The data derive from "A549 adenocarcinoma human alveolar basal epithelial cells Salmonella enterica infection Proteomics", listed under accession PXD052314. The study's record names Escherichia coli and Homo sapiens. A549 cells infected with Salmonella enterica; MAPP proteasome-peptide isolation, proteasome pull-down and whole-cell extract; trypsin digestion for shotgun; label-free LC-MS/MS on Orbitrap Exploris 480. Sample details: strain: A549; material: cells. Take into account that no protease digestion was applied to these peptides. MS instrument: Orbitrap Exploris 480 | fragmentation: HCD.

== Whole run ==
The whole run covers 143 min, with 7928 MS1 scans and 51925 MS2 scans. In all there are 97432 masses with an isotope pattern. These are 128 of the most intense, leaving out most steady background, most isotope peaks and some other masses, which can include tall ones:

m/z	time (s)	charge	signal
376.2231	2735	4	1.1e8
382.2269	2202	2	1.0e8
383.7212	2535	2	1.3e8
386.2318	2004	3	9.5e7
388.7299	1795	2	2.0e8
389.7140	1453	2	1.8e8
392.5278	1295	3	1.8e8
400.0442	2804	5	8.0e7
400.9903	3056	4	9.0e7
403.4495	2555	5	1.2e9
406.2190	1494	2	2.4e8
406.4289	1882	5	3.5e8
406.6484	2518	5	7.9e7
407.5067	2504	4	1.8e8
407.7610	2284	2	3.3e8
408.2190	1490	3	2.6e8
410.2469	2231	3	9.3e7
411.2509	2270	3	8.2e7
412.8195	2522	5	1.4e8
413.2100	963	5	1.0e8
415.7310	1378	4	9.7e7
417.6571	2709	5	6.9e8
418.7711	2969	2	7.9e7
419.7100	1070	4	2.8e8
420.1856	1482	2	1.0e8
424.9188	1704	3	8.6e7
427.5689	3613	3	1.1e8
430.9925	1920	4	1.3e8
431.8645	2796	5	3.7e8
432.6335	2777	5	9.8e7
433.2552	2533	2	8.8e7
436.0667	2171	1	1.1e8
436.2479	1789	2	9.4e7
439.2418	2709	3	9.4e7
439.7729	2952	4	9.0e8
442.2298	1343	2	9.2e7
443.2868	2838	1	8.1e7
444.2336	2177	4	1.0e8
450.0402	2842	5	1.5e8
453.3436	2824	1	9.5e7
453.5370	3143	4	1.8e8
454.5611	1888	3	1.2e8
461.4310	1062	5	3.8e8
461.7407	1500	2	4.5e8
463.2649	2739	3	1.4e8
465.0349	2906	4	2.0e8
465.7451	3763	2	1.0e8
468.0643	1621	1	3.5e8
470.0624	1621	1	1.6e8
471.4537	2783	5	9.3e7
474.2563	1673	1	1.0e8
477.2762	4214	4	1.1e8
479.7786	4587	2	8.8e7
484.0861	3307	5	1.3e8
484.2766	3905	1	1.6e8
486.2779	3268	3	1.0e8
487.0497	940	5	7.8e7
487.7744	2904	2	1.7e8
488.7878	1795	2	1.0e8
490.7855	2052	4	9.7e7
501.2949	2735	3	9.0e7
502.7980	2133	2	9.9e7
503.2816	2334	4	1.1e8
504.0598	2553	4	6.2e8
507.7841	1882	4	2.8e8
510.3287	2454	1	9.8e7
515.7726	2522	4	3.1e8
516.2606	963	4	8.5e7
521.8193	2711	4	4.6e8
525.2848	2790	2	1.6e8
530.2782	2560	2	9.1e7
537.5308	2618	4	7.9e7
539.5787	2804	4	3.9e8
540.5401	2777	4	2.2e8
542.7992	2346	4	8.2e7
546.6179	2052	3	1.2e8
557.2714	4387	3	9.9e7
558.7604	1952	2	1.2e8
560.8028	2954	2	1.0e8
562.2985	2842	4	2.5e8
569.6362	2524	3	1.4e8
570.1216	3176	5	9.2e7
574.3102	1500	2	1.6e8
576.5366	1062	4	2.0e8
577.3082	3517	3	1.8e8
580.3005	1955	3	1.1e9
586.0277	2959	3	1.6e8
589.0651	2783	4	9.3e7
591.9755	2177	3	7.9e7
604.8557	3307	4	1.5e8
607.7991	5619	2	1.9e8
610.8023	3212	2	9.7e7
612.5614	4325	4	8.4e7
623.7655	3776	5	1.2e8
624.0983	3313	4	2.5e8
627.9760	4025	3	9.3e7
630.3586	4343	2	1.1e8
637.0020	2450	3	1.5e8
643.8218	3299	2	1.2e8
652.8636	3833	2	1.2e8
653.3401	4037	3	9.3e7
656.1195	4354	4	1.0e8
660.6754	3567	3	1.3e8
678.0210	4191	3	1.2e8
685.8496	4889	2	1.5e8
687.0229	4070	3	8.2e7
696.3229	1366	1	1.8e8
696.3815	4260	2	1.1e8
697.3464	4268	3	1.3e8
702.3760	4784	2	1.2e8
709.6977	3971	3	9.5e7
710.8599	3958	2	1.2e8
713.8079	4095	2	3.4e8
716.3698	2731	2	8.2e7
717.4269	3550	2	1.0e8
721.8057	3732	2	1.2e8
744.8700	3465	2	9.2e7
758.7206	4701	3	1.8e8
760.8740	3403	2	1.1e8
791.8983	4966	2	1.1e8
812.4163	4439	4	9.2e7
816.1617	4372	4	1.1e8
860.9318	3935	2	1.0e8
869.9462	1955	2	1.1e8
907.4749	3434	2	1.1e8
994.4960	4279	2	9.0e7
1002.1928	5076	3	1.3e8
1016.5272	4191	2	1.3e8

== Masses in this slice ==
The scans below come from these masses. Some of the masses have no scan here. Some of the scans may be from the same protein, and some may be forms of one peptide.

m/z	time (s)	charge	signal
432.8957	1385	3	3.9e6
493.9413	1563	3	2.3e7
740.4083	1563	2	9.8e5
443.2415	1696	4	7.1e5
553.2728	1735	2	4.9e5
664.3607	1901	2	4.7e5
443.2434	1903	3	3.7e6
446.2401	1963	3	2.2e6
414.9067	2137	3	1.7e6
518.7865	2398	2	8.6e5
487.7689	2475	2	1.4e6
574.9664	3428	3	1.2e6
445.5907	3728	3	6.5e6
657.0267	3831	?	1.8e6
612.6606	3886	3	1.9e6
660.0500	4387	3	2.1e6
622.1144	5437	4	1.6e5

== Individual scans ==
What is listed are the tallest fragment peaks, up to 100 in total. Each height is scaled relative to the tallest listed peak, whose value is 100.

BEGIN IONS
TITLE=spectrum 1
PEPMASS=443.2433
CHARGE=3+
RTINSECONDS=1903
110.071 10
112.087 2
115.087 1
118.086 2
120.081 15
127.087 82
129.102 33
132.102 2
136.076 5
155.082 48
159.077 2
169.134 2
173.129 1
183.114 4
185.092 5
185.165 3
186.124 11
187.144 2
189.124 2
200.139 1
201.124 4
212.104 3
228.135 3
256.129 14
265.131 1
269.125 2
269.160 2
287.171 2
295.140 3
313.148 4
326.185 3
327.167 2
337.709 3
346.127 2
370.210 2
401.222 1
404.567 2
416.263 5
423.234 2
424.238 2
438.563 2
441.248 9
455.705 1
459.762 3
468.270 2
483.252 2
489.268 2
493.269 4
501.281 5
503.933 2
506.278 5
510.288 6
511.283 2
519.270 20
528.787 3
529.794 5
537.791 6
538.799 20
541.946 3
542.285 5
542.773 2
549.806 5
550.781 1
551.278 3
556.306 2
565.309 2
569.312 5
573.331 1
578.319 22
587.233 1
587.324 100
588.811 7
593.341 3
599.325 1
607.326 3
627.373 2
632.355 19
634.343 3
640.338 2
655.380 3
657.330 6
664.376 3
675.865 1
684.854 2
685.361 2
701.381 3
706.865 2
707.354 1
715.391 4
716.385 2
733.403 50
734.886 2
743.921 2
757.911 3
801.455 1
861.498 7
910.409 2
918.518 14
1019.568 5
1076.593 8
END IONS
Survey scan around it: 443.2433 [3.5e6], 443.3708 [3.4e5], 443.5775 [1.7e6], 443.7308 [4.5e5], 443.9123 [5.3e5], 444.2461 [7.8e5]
Possible identities:
1. GPPGTGKTLCARAV (99%)
From: 26S proteasome regulatory subunit 7 (PSMC2, P35998)
Peak annotations:
- 587.324: y12 2+
- 127.087: a2
- 733.403: y7
- 155.082: b2
- 578.319: y12-H2O 2+
- 519.270: y5
- 538.799: y11 2+
- 632.355: y6
- 918.518: y9
- 256.129: internal PGT
- 186.124: internal GK
- 441.248: internal PGTGK
- 1076.593: y11
- 861.498: y8
- 510.288: y10 2+
- 501.281: y10-H2O 2+
- 529.794: y11-H2O 2+
- 1019.568: y10
- 416.263: y4
- 715.391: y7-H2O
- 313.148: internal PGTG
- 459.762: y9 2+
- 424.238: y13 3+
- 287.171: internal TGK
- 159.077: internal GT
- 269.160: internal TGK-H2O
- 118.086: y1
- 189.124: y2
- 483.252: b11-H2O 2+
- 112.087: immonium R-NH3

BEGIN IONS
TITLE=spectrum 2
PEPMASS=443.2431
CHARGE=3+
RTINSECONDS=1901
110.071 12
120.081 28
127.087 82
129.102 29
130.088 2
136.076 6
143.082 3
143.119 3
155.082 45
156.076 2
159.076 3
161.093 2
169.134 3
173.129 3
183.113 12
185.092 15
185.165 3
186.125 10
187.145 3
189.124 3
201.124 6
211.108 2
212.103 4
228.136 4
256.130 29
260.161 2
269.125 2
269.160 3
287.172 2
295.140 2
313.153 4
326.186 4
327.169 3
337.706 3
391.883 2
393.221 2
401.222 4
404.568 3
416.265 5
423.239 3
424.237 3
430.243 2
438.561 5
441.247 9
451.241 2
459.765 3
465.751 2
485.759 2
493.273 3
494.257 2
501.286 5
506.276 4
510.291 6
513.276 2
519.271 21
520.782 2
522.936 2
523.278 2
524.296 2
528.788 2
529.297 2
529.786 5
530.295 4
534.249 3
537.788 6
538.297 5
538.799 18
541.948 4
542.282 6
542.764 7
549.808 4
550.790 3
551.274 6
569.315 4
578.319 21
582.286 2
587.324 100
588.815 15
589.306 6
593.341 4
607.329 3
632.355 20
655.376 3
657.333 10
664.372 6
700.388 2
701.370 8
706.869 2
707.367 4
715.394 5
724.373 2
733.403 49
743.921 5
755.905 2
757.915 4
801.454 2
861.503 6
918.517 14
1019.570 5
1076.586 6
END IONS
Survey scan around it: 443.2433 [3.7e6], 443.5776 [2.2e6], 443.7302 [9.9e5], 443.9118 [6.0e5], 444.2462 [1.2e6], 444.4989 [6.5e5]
The same precursor as scan 1 and at about the same time. Shared peaks include that scan's y9, y9 2+, y10, y10 2+, y11, y11 2+, y12 2+ and y13 3+.
Possible identities:
1. GPPGTGKTLCARAV (99%)
From: 26S proteasome regulatory subunit 7 (PSMC2, P35998)
Peak annotations:
- 587.324: y12 2+
- 127.087: a2
- 733.403: y7
- 155.082: b2
- 256.130: internal PGT
- 578.319: y12-H2O 2+
- 519.271: y5
- 632.355: y6
- 538.799: y11 2+
- 918.517: y9
- 186.125: internal GK
- 441.247: internal PGTGK
- 510.291: y10 2+
- 861.503: y8
- 1076.586: y11
- 416.265: y4
- 529.786: y11-H2O 2+
- 501.286: y10-H2O 2+
- 538.297: internal PPGTGK
- 1019.570: y10
- 715.394: y7-H2O
- 313.153: internal PGTG
- 424.237: y13 3+
- 459.765: y9 2+
- 189.124: y2
- 269.160: internal TGK-H2O
- 159.076: internal GT
- 287.172: internal TGK
- 391.883: y12 3+

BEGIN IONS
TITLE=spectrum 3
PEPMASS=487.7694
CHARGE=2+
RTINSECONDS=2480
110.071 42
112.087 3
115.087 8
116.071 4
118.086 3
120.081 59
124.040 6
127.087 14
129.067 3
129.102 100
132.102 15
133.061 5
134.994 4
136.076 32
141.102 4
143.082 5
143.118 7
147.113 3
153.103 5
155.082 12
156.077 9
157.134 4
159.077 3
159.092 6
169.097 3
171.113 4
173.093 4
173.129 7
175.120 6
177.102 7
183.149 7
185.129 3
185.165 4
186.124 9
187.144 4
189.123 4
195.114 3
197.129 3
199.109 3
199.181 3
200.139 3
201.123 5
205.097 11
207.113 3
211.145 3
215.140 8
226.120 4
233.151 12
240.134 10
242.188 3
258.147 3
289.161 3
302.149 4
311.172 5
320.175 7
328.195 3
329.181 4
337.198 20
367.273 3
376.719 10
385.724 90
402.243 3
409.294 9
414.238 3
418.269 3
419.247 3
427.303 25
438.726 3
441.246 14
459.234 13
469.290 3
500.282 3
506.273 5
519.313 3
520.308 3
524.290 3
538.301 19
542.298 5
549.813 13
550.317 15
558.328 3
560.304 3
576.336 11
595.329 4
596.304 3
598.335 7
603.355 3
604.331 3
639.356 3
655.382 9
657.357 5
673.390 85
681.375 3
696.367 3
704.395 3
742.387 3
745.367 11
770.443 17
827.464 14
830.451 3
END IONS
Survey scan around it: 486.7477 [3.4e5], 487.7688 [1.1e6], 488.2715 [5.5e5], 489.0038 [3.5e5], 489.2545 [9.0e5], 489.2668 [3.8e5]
Possible identities:
1. FGPPGTGKTL (99%)
From: 26S proteasome regulatory subunit 7 (PSMC2, P35998) (or a close relative)
Peak annotations:
- 385.724: y8 2+
- 673.390: y7
- 120.081: immonium F
- 337.198: y7 2+
- 538.301: internal PPGTGK
- 770.443: y8
- 132.102: y1
- 827.464: y9
- 441.246: internal PGTGK
- 233.151: y2
- 205.097: b2
- 576.336: y6
- 376.719: y8-H2O 2+
- 655.382: y7-H2O
- 215.140: y2-H2O
- 177.102: a2
- 542.298: internal PGTGKT
- 302.149: b3
- 558.328: y6-H2O
- 519.313: y5
- 742.387: b8
- 328.195: y7-H2O 2+
- 414.238: y9 2+
- 418.269: y4

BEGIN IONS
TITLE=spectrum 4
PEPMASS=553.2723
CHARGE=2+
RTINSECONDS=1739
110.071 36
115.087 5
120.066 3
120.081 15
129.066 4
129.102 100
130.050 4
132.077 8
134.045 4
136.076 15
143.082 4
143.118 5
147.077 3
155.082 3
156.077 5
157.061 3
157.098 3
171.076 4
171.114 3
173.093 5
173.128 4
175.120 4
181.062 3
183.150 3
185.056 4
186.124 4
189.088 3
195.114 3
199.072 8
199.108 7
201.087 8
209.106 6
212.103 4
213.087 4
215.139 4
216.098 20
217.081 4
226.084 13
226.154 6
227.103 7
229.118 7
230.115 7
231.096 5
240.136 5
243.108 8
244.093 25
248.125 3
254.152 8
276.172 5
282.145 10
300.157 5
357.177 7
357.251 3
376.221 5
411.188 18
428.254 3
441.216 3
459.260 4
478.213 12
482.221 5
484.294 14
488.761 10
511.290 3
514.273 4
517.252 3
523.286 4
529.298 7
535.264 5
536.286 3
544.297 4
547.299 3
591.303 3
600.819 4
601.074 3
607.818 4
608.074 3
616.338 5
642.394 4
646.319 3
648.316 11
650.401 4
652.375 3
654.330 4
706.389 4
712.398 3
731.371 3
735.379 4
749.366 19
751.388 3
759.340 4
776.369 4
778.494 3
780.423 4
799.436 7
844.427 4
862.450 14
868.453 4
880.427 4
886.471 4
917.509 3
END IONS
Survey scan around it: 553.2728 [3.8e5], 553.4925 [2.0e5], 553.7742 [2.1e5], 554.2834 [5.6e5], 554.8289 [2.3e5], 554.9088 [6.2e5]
Possible identities:
1. NELTGIKESD (99%)
From: 26S proteasome regulatory subunit 7 (PSMC2, P35998)
Peak annotations:
- 244.093: b2
- 216.098: a2
- 749.366: y7
- 862.450: y8
- 226.084: b2-H2O
- 478.213: y4
- 648.316: y6
- 357.177: b3
- 134.045: y1
- 591.303: y5

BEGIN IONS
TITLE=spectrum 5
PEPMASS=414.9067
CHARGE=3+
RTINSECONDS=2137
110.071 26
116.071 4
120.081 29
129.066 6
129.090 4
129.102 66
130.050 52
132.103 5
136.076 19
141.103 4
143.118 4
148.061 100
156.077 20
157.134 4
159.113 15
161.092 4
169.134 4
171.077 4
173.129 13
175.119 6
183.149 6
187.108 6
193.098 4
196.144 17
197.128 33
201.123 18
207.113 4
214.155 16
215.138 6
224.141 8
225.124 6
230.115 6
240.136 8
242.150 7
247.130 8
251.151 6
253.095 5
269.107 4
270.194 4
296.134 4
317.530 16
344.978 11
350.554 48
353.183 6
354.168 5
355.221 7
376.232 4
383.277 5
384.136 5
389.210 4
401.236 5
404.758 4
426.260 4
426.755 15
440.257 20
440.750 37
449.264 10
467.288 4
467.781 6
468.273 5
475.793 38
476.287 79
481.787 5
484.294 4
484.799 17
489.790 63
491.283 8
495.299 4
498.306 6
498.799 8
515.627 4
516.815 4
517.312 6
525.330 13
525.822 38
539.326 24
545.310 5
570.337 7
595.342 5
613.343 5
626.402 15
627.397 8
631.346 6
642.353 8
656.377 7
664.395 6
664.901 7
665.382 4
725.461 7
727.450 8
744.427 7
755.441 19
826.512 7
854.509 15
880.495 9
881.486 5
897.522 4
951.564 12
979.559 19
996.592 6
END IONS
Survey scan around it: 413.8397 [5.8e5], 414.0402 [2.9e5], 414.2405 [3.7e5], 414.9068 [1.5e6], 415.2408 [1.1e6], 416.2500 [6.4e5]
Possible identities:
1. QIEKLREVVE (99%)
From: 26S proteasome regulatory subunit 7 (PSMC2, P35998)
Peak annotations:
- 148.061: y1
- 489.790: b8-H2O 2+
- 130.050: y1-H2O
- 440.750: b7-NH3 2+
- 539.326: b9-H2O 2+
- 440.257: b7-H2O 2+
- 979.559: b8-NH3
- 214.155: a2
- 854.509: y7-H2O
- 449.264: b7 2+
- 880.495: b7-NH3
- 224.141: b2-H2O
- 498.799: b8 2+
- 247.130: y2
- 744.427: y6
- 242.150: b2
- 996.592: b8
- 498.306: internal LREV
- 225.124: b2-NH3
- 631.346: y5
- 353.183: b3-H2O
- 613.343: y5-H2O
- 354.168: b3-NH3
- 595.342: b5-NH3
- 376.232: b6-NH3 2+
- 484.294: internal REVV
- 897.522: b7

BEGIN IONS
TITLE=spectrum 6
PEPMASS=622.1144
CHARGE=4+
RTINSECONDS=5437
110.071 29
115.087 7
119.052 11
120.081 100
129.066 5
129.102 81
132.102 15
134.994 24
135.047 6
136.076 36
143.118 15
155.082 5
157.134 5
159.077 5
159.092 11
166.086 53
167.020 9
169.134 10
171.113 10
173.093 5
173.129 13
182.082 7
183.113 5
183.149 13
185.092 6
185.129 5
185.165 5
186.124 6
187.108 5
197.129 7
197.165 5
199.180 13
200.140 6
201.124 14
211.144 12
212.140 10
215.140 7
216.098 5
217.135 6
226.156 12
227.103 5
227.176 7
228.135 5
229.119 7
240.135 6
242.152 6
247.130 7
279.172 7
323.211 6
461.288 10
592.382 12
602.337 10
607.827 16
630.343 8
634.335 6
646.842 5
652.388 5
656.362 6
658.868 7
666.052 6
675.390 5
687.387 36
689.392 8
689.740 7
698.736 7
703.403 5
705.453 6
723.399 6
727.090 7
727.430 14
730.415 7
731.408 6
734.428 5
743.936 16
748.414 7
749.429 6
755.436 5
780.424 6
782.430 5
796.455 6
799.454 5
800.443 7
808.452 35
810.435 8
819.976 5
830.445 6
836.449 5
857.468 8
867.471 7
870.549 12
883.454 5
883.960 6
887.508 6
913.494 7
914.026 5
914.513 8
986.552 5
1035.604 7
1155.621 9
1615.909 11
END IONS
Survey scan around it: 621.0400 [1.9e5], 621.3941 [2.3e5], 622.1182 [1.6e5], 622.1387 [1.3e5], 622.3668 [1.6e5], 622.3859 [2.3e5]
Possible identities:
1. PLLHPERFVNLGIEPPKGVLLF (90%)
From: 26S proteasome regulatory subunit 7 (PSMC2, P35998)
Peak annotations:
- 120.081: immonium F
- 166.086: y1
- 687.387: b6
- 808.452: b14 2+
- 110.071: immonium H
- 743.936: b13 2+
- 183.149: a2
- 592.382: internal PPKGVL
- 211.144: b2
- 870.549: y8
- 1615.909: b14
- 602.337: b10 2+
- 461.288: b4
- 658.868: b11 2+
- 279.172: y2
- 698.736: b19 3+
- 323.211: internal PPK
- 799.454: b14-H2O 2+

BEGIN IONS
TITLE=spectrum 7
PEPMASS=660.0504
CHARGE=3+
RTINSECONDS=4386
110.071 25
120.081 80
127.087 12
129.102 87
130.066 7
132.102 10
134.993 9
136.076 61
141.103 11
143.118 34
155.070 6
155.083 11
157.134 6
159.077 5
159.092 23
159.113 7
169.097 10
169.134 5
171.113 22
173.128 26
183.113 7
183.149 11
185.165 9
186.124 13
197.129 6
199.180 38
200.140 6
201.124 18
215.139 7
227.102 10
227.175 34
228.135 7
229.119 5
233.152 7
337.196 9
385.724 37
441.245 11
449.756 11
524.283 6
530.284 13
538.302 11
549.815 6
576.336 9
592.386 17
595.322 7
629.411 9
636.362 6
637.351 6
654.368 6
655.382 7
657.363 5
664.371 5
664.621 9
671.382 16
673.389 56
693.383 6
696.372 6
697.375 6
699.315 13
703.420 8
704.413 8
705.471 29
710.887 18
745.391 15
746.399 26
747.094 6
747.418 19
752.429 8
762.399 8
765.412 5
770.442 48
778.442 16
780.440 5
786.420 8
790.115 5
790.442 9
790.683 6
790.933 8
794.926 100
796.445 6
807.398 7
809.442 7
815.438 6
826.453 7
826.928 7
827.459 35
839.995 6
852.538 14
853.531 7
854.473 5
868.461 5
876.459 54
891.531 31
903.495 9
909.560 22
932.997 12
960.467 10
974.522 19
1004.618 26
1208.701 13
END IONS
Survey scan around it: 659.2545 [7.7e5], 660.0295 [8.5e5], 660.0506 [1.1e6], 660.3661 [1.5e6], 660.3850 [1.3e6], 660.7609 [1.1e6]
Compared with scan 3, this peptide measures about 1003.61 Da heavier. Shared peaks include that scan's y1, y2, y6, y7, y7 2+, y8, y8 2+ and y9. Moved by the same mass: scan 3's b2 to 1208.701 (b12 here).
Possible identities:
1. GIEPPKGVLLFGPPGTGKTL (99%)
From: 26S proteasome regulatory subunit 7 (PSMC2, P35998)
Peak annotations:
- 120.081: immonium F
- 673.389: y7
- 770.442: y8
- 385.724: y8 2+
- 827.459: y9
- 143.118: a2
- 891.531: b9
- 1004.618: b10
- 171.113: b2
- 974.522: y10
- 201.124: y4-NH3 2+
- 778.442: b8
- 1208.701: b12
- 441.245: internal PGTGK
- 538.302: internal PPGTGK
- 132.102: y1
- 337.196: y7 2+
- 576.336: y6
- 752.429: y8-H2O
- 809.442: b17 2+
- 215.139: y2-H2O
- 233.152: y2
- 655.382: y7-H2O
- 654.368: precursor-NH3 3+
- 839.995: y17 2+
- 693.383: b14-NH3 2+

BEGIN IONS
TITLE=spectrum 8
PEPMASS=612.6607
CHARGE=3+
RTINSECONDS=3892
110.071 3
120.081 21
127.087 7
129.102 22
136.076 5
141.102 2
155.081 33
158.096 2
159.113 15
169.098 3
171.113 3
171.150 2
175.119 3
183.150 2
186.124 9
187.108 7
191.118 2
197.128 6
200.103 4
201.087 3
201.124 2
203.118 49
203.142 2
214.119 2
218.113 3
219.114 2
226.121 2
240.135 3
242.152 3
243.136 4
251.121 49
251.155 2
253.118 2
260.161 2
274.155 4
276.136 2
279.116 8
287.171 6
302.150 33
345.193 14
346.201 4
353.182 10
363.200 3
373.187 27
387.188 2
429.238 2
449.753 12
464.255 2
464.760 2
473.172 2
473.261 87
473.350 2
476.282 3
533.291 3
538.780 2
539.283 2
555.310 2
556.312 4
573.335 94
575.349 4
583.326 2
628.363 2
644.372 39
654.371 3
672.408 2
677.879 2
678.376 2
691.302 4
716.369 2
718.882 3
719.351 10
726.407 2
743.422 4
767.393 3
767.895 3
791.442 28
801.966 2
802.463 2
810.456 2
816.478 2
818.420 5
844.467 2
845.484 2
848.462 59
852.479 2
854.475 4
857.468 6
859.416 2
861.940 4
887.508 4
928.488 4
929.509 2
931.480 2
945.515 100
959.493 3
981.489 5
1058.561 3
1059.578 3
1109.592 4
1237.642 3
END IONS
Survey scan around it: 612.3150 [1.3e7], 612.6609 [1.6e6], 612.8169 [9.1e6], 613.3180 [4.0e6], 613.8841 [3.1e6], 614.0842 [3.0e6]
Possible identities:
1. IGSELVQKYVGEGARMV (90%)
From: 26S proteasome regulatory subunit 7 (PSMC2, P35998)
Peak annotations:
- 203.118: y3 2+
- 719.351: y7
- 818.420: y8
- 136.076: immonium Y
- 981.489: y9
- 861.940: y16 2+
- 1109.592: y10
- 171.113: b2
- 533.291: y5
- 240.135: b3-H2O
- 1237.642: y11
- 387.188: b4
- 716.369: b14 2+
Further peaks fit a co-eluting peptide: FMPGFAPLTSR/2 at m/z 612.32, with y1 175.119, b2 279.116, y3 363.200, y4 476.282, y5 573.335, y6 644.372, y7 791.442, y8 848.462, y9 945.515

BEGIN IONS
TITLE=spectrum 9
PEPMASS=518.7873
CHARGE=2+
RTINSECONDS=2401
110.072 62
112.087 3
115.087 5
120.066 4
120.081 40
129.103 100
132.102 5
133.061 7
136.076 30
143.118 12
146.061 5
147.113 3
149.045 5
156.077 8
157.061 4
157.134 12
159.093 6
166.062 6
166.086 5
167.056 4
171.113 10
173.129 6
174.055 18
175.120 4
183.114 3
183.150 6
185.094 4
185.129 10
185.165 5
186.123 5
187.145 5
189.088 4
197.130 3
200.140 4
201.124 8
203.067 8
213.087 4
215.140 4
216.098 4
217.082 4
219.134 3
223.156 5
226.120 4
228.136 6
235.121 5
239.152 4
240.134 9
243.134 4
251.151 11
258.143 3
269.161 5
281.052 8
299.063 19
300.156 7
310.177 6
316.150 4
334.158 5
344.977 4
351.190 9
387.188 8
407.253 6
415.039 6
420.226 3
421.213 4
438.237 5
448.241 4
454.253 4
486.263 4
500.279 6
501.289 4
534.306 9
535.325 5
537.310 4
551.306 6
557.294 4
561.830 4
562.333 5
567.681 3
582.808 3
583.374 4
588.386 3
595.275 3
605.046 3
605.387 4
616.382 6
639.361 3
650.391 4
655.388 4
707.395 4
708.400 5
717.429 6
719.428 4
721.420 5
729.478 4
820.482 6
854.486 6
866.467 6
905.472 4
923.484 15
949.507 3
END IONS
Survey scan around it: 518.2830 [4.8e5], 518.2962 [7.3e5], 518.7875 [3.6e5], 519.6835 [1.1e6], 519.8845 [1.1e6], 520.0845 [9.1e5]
Relative to scan 8, the neutral mass is about 799.40 Da lighter. Shared peaks include that scan's b2 and b4. Moved by the same mass: scan 8's y11 to 438.237 (y3 here).
Possible identities:
1. IGSELVQKY (98%)
From: 26S proteasome regulatory subunit 7 (PSMC2, P35998)
Peak annotations:
- 136.076: immonium Y
- 923.484: y8
- 143.118: a2
- 171.113: b2
- 240.134: b3-H2O
- 387.188: b4
- 310.177: y2
- 500.279: b5
- 866.467: y7
- 438.237: y3
- 650.391: y5
- 421.213: y3-NH3
- 537.310: y4
- 905.472: y8-H2O
- 420.226: y3-H2O
- 258.143: b3
Further peaks fit a co-eluting peptide: RLHLGSTPHNLTDANIHELARKT/5 at m/z 519.68, with y1 120.066, b3 407.253, y5 588.386, y6 717.429, y7 854.486

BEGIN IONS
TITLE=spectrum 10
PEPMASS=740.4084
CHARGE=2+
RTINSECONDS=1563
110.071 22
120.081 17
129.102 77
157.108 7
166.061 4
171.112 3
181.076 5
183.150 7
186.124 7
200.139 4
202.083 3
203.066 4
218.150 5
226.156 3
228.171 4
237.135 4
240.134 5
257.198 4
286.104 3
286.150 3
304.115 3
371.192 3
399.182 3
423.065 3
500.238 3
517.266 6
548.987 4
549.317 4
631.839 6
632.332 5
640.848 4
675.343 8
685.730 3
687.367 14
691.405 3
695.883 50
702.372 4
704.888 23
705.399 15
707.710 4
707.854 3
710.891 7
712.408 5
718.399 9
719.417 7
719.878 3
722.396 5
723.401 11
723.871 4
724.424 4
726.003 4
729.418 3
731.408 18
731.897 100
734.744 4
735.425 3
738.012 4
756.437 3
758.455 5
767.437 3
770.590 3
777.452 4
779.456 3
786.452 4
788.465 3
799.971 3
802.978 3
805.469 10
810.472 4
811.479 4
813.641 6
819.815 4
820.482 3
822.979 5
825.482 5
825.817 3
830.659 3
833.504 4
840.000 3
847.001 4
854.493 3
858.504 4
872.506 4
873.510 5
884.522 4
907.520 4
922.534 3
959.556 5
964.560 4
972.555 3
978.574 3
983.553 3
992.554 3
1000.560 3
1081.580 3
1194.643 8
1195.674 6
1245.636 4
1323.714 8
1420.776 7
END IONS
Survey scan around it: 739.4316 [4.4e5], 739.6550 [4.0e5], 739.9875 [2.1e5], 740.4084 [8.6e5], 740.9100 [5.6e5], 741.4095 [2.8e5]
Possible identities:
1. RELFEMARTKKA (99%)
From: 26S proteasome regulatory subunit 7 (PSMC2, P35998)
Peak annotations:
- 731.897: precursor-NH3 2+
- 695.883: b11 2+
- 731.408: precursor-H2O 2+
- 120.081: immonium F
- 687.367: b11-NH3 2+
- 805.469: y7
- 1323.714: y11
- 675.343: b5
- 517.266: b8 2+
- 631.839: b10 2+
- 218.150: y2
- 1245.636: b10-NH3
- 200.139: y2-H2O
- 286.150: b2
- 1081.580: y9

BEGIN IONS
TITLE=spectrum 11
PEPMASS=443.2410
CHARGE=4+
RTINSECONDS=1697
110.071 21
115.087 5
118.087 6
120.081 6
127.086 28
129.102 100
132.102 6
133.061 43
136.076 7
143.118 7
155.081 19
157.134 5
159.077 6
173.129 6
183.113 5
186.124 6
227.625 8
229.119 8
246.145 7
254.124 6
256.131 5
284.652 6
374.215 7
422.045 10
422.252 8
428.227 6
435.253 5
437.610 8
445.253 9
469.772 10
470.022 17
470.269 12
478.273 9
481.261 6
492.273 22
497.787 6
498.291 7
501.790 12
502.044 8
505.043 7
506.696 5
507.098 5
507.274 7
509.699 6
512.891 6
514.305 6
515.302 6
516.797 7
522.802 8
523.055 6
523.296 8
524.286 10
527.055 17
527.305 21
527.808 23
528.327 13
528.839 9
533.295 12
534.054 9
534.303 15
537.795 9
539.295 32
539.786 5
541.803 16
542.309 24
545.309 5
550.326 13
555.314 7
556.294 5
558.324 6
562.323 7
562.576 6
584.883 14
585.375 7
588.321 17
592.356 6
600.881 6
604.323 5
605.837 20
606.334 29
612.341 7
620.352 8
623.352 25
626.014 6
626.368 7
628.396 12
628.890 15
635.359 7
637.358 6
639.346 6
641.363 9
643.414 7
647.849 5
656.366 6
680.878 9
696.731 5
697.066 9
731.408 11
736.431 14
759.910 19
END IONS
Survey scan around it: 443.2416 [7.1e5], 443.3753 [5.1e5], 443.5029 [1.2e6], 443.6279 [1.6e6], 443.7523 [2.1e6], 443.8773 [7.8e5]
Compared with scan 1, the neutral mass is about 442.23 Da heavier. The peaks in common include scan 1's b2. Shifted by that mass, divided by the ion's charge: that scan's y9 2+ to 680.878 (y13 2+ here), y10 2+ to 731.408 (y14 2+ here), y11 2+ to 759.910 (y15 2+ here).
Possible identities:
1. GPPGTGKTLCARAVANRT (90%)
From: 26S proteasome regulatory subunit 7 (PSMC2, P35998)
Peak annotations:
- 539.295: y16 3+
- 127.086: a2
- 542.309: y5-H2O
- 759.910: y15 2+
- 155.081: b2
- 588.321: y11 2+
- 731.408: y14 2+
- 537.795: y10 2+
- 680.878: y13 2+
- 481.261: y9 2+
- 435.253: y12 3+

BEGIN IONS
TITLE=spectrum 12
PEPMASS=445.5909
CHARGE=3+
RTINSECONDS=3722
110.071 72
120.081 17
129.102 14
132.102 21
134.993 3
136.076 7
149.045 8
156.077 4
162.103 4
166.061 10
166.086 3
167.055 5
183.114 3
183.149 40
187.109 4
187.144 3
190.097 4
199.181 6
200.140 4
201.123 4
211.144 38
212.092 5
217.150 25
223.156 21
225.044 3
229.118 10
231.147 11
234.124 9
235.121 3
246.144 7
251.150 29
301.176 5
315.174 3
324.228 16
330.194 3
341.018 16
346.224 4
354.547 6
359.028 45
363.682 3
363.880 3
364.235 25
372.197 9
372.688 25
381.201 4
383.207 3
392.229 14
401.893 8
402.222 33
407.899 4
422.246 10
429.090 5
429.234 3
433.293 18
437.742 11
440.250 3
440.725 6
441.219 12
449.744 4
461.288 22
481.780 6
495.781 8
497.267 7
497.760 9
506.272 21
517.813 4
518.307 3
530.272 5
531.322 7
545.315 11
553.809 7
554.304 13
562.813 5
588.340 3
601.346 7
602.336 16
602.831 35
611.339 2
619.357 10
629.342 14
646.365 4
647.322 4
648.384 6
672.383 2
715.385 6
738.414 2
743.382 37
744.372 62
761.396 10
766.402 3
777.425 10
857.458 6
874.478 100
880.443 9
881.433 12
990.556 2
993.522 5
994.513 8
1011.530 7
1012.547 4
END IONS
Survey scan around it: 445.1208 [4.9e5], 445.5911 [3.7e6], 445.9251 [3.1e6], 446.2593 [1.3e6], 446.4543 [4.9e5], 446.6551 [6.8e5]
Against scan 6, this peptide measures about 1150.68 Da lighter. Recurring here: scan 6's b2, b4 and b10 2+.
Possible identities:
1. PLLHPERFVNL (99%)
From: 26S proteasome regulatory subunit 7 (PSMC2, P35998)
Peak annotations:
- 874.478: y7
- 110.071: immonium H
- 183.149: a2
- 211.144: b2
- 743.382: internal PERFVN
- 251.150: internal LH
- 364.235: internal LLH
- 461.288: b4
- 132.102: y1
- 506.272: y8 2+
- 223.156: internal LH-CO
- 433.293: a4
- 120.081: immonium F
- 602.336: b10 2+
- 324.228: b3
- 629.342: internal PERFV
- 554.304: y9-NH3 2+
- 437.742: y7 2+
- 545.315: b9 2+
- 231.147: b4 2+
- 619.357: y10 2+
- 777.425: y6
- 229.118: y2-NH3
- 422.246: b7 2+
- 497.760: y8-NH3 2+
- 495.781: b8 2+
- 994.513: y8-NH3
- 497.267: y8-H2O 2+
- 246.144: y2
- 1011.530: y8
- 553.809: y9-H2O 2+
- 857.458: y7-NH3
- 648.384: y5
- 562.813: y9 2+
- 530.272: internal PERF
- 993.522: y8-H2O
- 383.207: internal PER
- 235.121: internal HP
- 429.234: y7-NH3 2+
- 990.556: b8

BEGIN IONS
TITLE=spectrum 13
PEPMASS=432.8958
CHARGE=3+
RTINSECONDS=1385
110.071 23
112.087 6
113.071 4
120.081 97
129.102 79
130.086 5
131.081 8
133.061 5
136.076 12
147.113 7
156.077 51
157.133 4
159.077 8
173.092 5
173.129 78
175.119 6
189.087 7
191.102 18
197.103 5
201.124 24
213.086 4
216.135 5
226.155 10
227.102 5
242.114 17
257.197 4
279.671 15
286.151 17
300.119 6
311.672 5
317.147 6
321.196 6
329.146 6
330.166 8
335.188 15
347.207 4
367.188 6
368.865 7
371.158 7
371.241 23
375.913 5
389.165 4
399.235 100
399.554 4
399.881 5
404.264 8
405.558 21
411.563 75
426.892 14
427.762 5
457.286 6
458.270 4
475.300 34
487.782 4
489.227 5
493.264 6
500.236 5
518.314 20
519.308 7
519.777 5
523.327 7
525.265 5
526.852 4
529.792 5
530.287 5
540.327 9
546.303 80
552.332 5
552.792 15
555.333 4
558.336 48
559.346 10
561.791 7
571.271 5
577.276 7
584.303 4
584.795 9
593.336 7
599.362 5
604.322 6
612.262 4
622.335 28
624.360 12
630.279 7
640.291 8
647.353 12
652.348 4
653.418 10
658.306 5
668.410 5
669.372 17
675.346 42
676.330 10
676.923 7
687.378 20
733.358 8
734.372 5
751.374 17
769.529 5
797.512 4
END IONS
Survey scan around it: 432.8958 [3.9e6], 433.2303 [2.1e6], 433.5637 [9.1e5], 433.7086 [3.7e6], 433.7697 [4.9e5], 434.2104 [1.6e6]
Relative to scan 10, the neutral mass is about 183.14 Da lighter. Recurring here: scan 10's b2 and b5. Moved by the same mass: scan 10's y7 to 622.335 (y5 here).
Possible identities:
1. RELFEM[+15.9949]ARTK (99%)
From: 26S proteasome regulatory subunit 7 (PSMC2, P35998)
Peak annotations:
- 399.235: b3
- 120.081: immonium F
- 546.303: b4
- 129.102: y1-H2O
- 411.563: precursor-CH4SO 3+
- 558.336: y5-CH4SO
- 675.346: b5
- 475.300: y4
- 622.335: y5
- 371.241: a3
- 687.378: y6-CH4SO
- 751.374: y6
- 286.151: b2
- 279.671: y5-CH4SO 2+
- 426.892: precursor-H2O 3+
- 647.353: a5
- 404.264: y3
- 561.791: y9-H2O 2+
- 147.113: y1
- 604.322: y5-H2O
- 112.087: immonium R-NH3
- 367.188: y6-H2O 2+
- 457.286: y4-H2O
- 311.672: y5 2+
- 130.086: y1-NH3
- 525.265: b8 2+
- 458.270: y4-NH3

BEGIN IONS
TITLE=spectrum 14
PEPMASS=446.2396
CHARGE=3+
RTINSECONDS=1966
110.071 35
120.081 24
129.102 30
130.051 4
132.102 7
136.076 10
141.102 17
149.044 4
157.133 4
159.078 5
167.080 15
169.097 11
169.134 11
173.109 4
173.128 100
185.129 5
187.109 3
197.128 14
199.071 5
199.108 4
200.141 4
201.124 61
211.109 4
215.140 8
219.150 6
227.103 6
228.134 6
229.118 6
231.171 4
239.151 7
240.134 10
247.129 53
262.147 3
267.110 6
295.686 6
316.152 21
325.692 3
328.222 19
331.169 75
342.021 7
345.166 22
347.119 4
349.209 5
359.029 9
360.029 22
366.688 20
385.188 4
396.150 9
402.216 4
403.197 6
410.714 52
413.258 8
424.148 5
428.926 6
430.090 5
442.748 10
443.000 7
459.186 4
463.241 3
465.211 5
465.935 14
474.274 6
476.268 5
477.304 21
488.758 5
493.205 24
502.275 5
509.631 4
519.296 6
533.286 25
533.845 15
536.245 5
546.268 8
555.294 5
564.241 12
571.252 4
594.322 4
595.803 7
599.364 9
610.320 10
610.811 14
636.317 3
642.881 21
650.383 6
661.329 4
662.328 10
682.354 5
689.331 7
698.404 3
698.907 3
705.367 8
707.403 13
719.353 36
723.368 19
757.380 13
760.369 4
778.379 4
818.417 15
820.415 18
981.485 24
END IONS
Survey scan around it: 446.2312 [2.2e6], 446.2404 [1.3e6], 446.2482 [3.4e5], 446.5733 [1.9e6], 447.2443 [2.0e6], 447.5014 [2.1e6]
Relative to scan 8, this peptide measures about 499.26 Da lighter. Recurring here: scan 8's y5, y7, y8 and y9.
Possible identities:
1. VQKYVGEGARMV (90%)
From: 26S proteasome regulatory subunit 7 (PSMC2, P35998)
Peak annotations:
- 719.353: y7
- 533.286: y5
- 981.485: y9
- 818.417: y8
- 610.811: y11-NH3 2+
- 610.320: b11 2+
- 662.328: y6
- 136.076: immonium Y
- 228.134: b2
- 519.296: b4
- 476.268: y4
- 555.294: y10 2+
- 502.275: b4-NH3
- 200.141: a2
- 211.109: b2-NH3
Further peaks fit a co-eluting peptide: APEEHPVL/2 at m/z 446.23, with y1 132.102, b2 169.097, y2 231.171, y3 328.222, b5 564.241, y5 594.322, y6 723.368, b7 760.369

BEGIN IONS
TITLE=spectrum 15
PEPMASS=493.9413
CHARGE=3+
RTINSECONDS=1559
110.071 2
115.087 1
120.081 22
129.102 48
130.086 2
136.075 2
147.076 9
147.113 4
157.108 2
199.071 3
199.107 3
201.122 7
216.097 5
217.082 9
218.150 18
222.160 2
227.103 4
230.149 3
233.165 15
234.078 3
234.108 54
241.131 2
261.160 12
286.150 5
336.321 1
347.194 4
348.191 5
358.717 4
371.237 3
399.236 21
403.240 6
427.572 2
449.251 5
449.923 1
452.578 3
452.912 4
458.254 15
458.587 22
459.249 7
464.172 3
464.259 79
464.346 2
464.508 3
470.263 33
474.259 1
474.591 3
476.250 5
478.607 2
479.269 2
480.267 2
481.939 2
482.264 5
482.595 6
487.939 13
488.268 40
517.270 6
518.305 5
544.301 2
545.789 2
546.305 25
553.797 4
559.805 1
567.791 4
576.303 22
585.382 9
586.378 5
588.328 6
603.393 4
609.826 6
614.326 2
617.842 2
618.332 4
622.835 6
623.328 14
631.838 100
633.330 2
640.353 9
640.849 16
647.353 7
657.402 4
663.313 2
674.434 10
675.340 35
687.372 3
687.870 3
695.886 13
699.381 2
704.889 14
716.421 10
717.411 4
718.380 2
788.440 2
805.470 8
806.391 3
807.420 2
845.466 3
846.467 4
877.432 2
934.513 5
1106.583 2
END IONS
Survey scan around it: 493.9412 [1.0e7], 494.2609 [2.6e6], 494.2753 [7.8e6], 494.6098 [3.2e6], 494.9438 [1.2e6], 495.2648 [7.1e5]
The same neutral mass as scan 10, at another charge and at about the same time. The peaks in common include that scan's b2, b5, b8 2+, b10 2+, b11 2+, y2 and y7.
Possible identities:
1. RELFEMARTKKA (99%)
From: 26S proteasome regulatory subunit 7 (PSMC2, P35998)
Peak annotations:
- 631.838: b10 2+
- 488.268: precursor-NH3 3+
- 675.340: b5
- 546.305: b4
- 120.081: immonium F
- 399.236: b3
- 218.150: y2
- 233.165: internal LF-CO
- 623.328: b10-NH3 2+
- 695.886: b11 2+
- 487.939: precursor-H2O 3+
- 261.160: internal LF
- 674.434: y6
- 585.382: y5-H2O
- 805.470: y7
- 201.122: y2-NH3
- 647.353: a5
- 459.249: y8-NH3 2+
- 403.240: y7 2+
- 517.270: b8 2+
- 622.835: b10-H2O 2+
- 286.150: b2
- 518.305: a4
- 934.513: y8
- 567.791: b9 2+
- 603.393: y5
- 657.402: y6-NH3
- 230.149: internal TK
- 687.870: b11-NH3 2+ isotope
- 687.372: b11-NH3 2+
- 371.237: a3
- 806.391: b6
- 877.432: b7
- 788.440: y7-NH3

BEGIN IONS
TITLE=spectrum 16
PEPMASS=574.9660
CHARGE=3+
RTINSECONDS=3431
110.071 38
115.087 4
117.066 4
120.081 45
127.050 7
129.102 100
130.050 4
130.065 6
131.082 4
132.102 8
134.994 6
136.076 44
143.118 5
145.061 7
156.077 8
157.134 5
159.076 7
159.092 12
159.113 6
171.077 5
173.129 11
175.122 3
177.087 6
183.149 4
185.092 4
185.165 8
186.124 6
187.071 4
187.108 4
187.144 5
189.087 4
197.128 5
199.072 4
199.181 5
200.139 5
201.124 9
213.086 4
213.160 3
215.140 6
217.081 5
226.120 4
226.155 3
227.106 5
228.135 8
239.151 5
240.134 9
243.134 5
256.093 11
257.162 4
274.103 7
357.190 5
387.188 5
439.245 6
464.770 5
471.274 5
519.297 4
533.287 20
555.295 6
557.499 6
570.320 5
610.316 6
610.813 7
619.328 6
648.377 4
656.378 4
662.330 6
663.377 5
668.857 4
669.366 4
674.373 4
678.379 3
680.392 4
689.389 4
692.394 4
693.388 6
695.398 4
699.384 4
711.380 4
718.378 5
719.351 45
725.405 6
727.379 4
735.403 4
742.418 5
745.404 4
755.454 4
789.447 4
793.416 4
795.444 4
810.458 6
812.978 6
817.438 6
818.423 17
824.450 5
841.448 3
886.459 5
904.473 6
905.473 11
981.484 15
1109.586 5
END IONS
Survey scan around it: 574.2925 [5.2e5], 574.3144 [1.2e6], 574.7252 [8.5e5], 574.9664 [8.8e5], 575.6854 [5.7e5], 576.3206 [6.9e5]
Compared with scan 8, this peptide measures about 113.08 Da lighter. The peaks in common include scan 8's y5, y7, y8, y9 and y10. Shifted by that mass: that scan's b4 to 274.103 (b3 here).
Possible identities:
1. GSELVQKYVGEGARMV (99%)
From: 26S proteasome regulatory subunit 7 (PSMC2, P35998)
Peak annotations:
- 719.351: y7
- 136.076: immonium Y
- 533.287: y5
- 818.423: y8
- 981.484: y9
- 905.473: b8
- 256.093: b3-H2O
- 610.813: y11-NH3 2+
- 127.050: b2-H2O
- 274.103: b3
- 145.061: b2
- 662.330: y6
- 610.316: y11-H2O 2+
- 555.295: y10 2+
- 725.405: y13 2+
- 619.328: y11 2+
- 742.418: b7
- 1109.586: y10
- 387.188: b4
- 668.857: y12 2+
- 519.297: internal VQKY
- 117.066: a2

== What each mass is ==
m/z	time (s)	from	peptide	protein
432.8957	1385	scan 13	RELFEM[+15.9949]ARTK	PSMC2
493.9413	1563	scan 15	RELFEMARTKKA	PSMC2
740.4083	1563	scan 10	RELFEMARTKKA	PSMC2
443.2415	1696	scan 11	GPPGTGKTLCARAVANRT	PSMC2
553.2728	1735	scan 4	NELTGIKESD	PSMC2
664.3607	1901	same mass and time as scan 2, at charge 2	GPPGTGKTLCARAV	PSMC2
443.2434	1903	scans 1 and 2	GPPGTGKTLCARAV	PSMC2
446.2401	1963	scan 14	VQKYVGEGARMV	PSMC2
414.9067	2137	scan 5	QIEKLREVVE	PSMC2
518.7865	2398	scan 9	IGSELVQKY	PSMC2
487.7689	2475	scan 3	FGPPGTGKTL	PSMC2 (or a close relative)
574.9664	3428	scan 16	GSELVQKYVGEGARMV	PSMC2
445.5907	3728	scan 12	PLLHPERFVNL	PSMC2
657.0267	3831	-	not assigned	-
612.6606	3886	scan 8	IGSELVQKYVGEGARMV	PSMC2
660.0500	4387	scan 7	GIEPPKGVLLFGPPGTGKTL	PSMC2
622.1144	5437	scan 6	PLLHPERFVNLGIEPPKGVLLF	PSMC2

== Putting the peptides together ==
- Scans 1, 2, 3, 4, 5, 6, 7, 8, 9, 10, 11, 12, 13, 14, 15 and 16: 14 peptides of 26S proteasome regulatory subunit 7 (PSMC2, P35998). These scans cover residues 60-69, 183-192, 194-233 and 241-269 of its 433 residues. 1 of the peptides could also come from a close relative.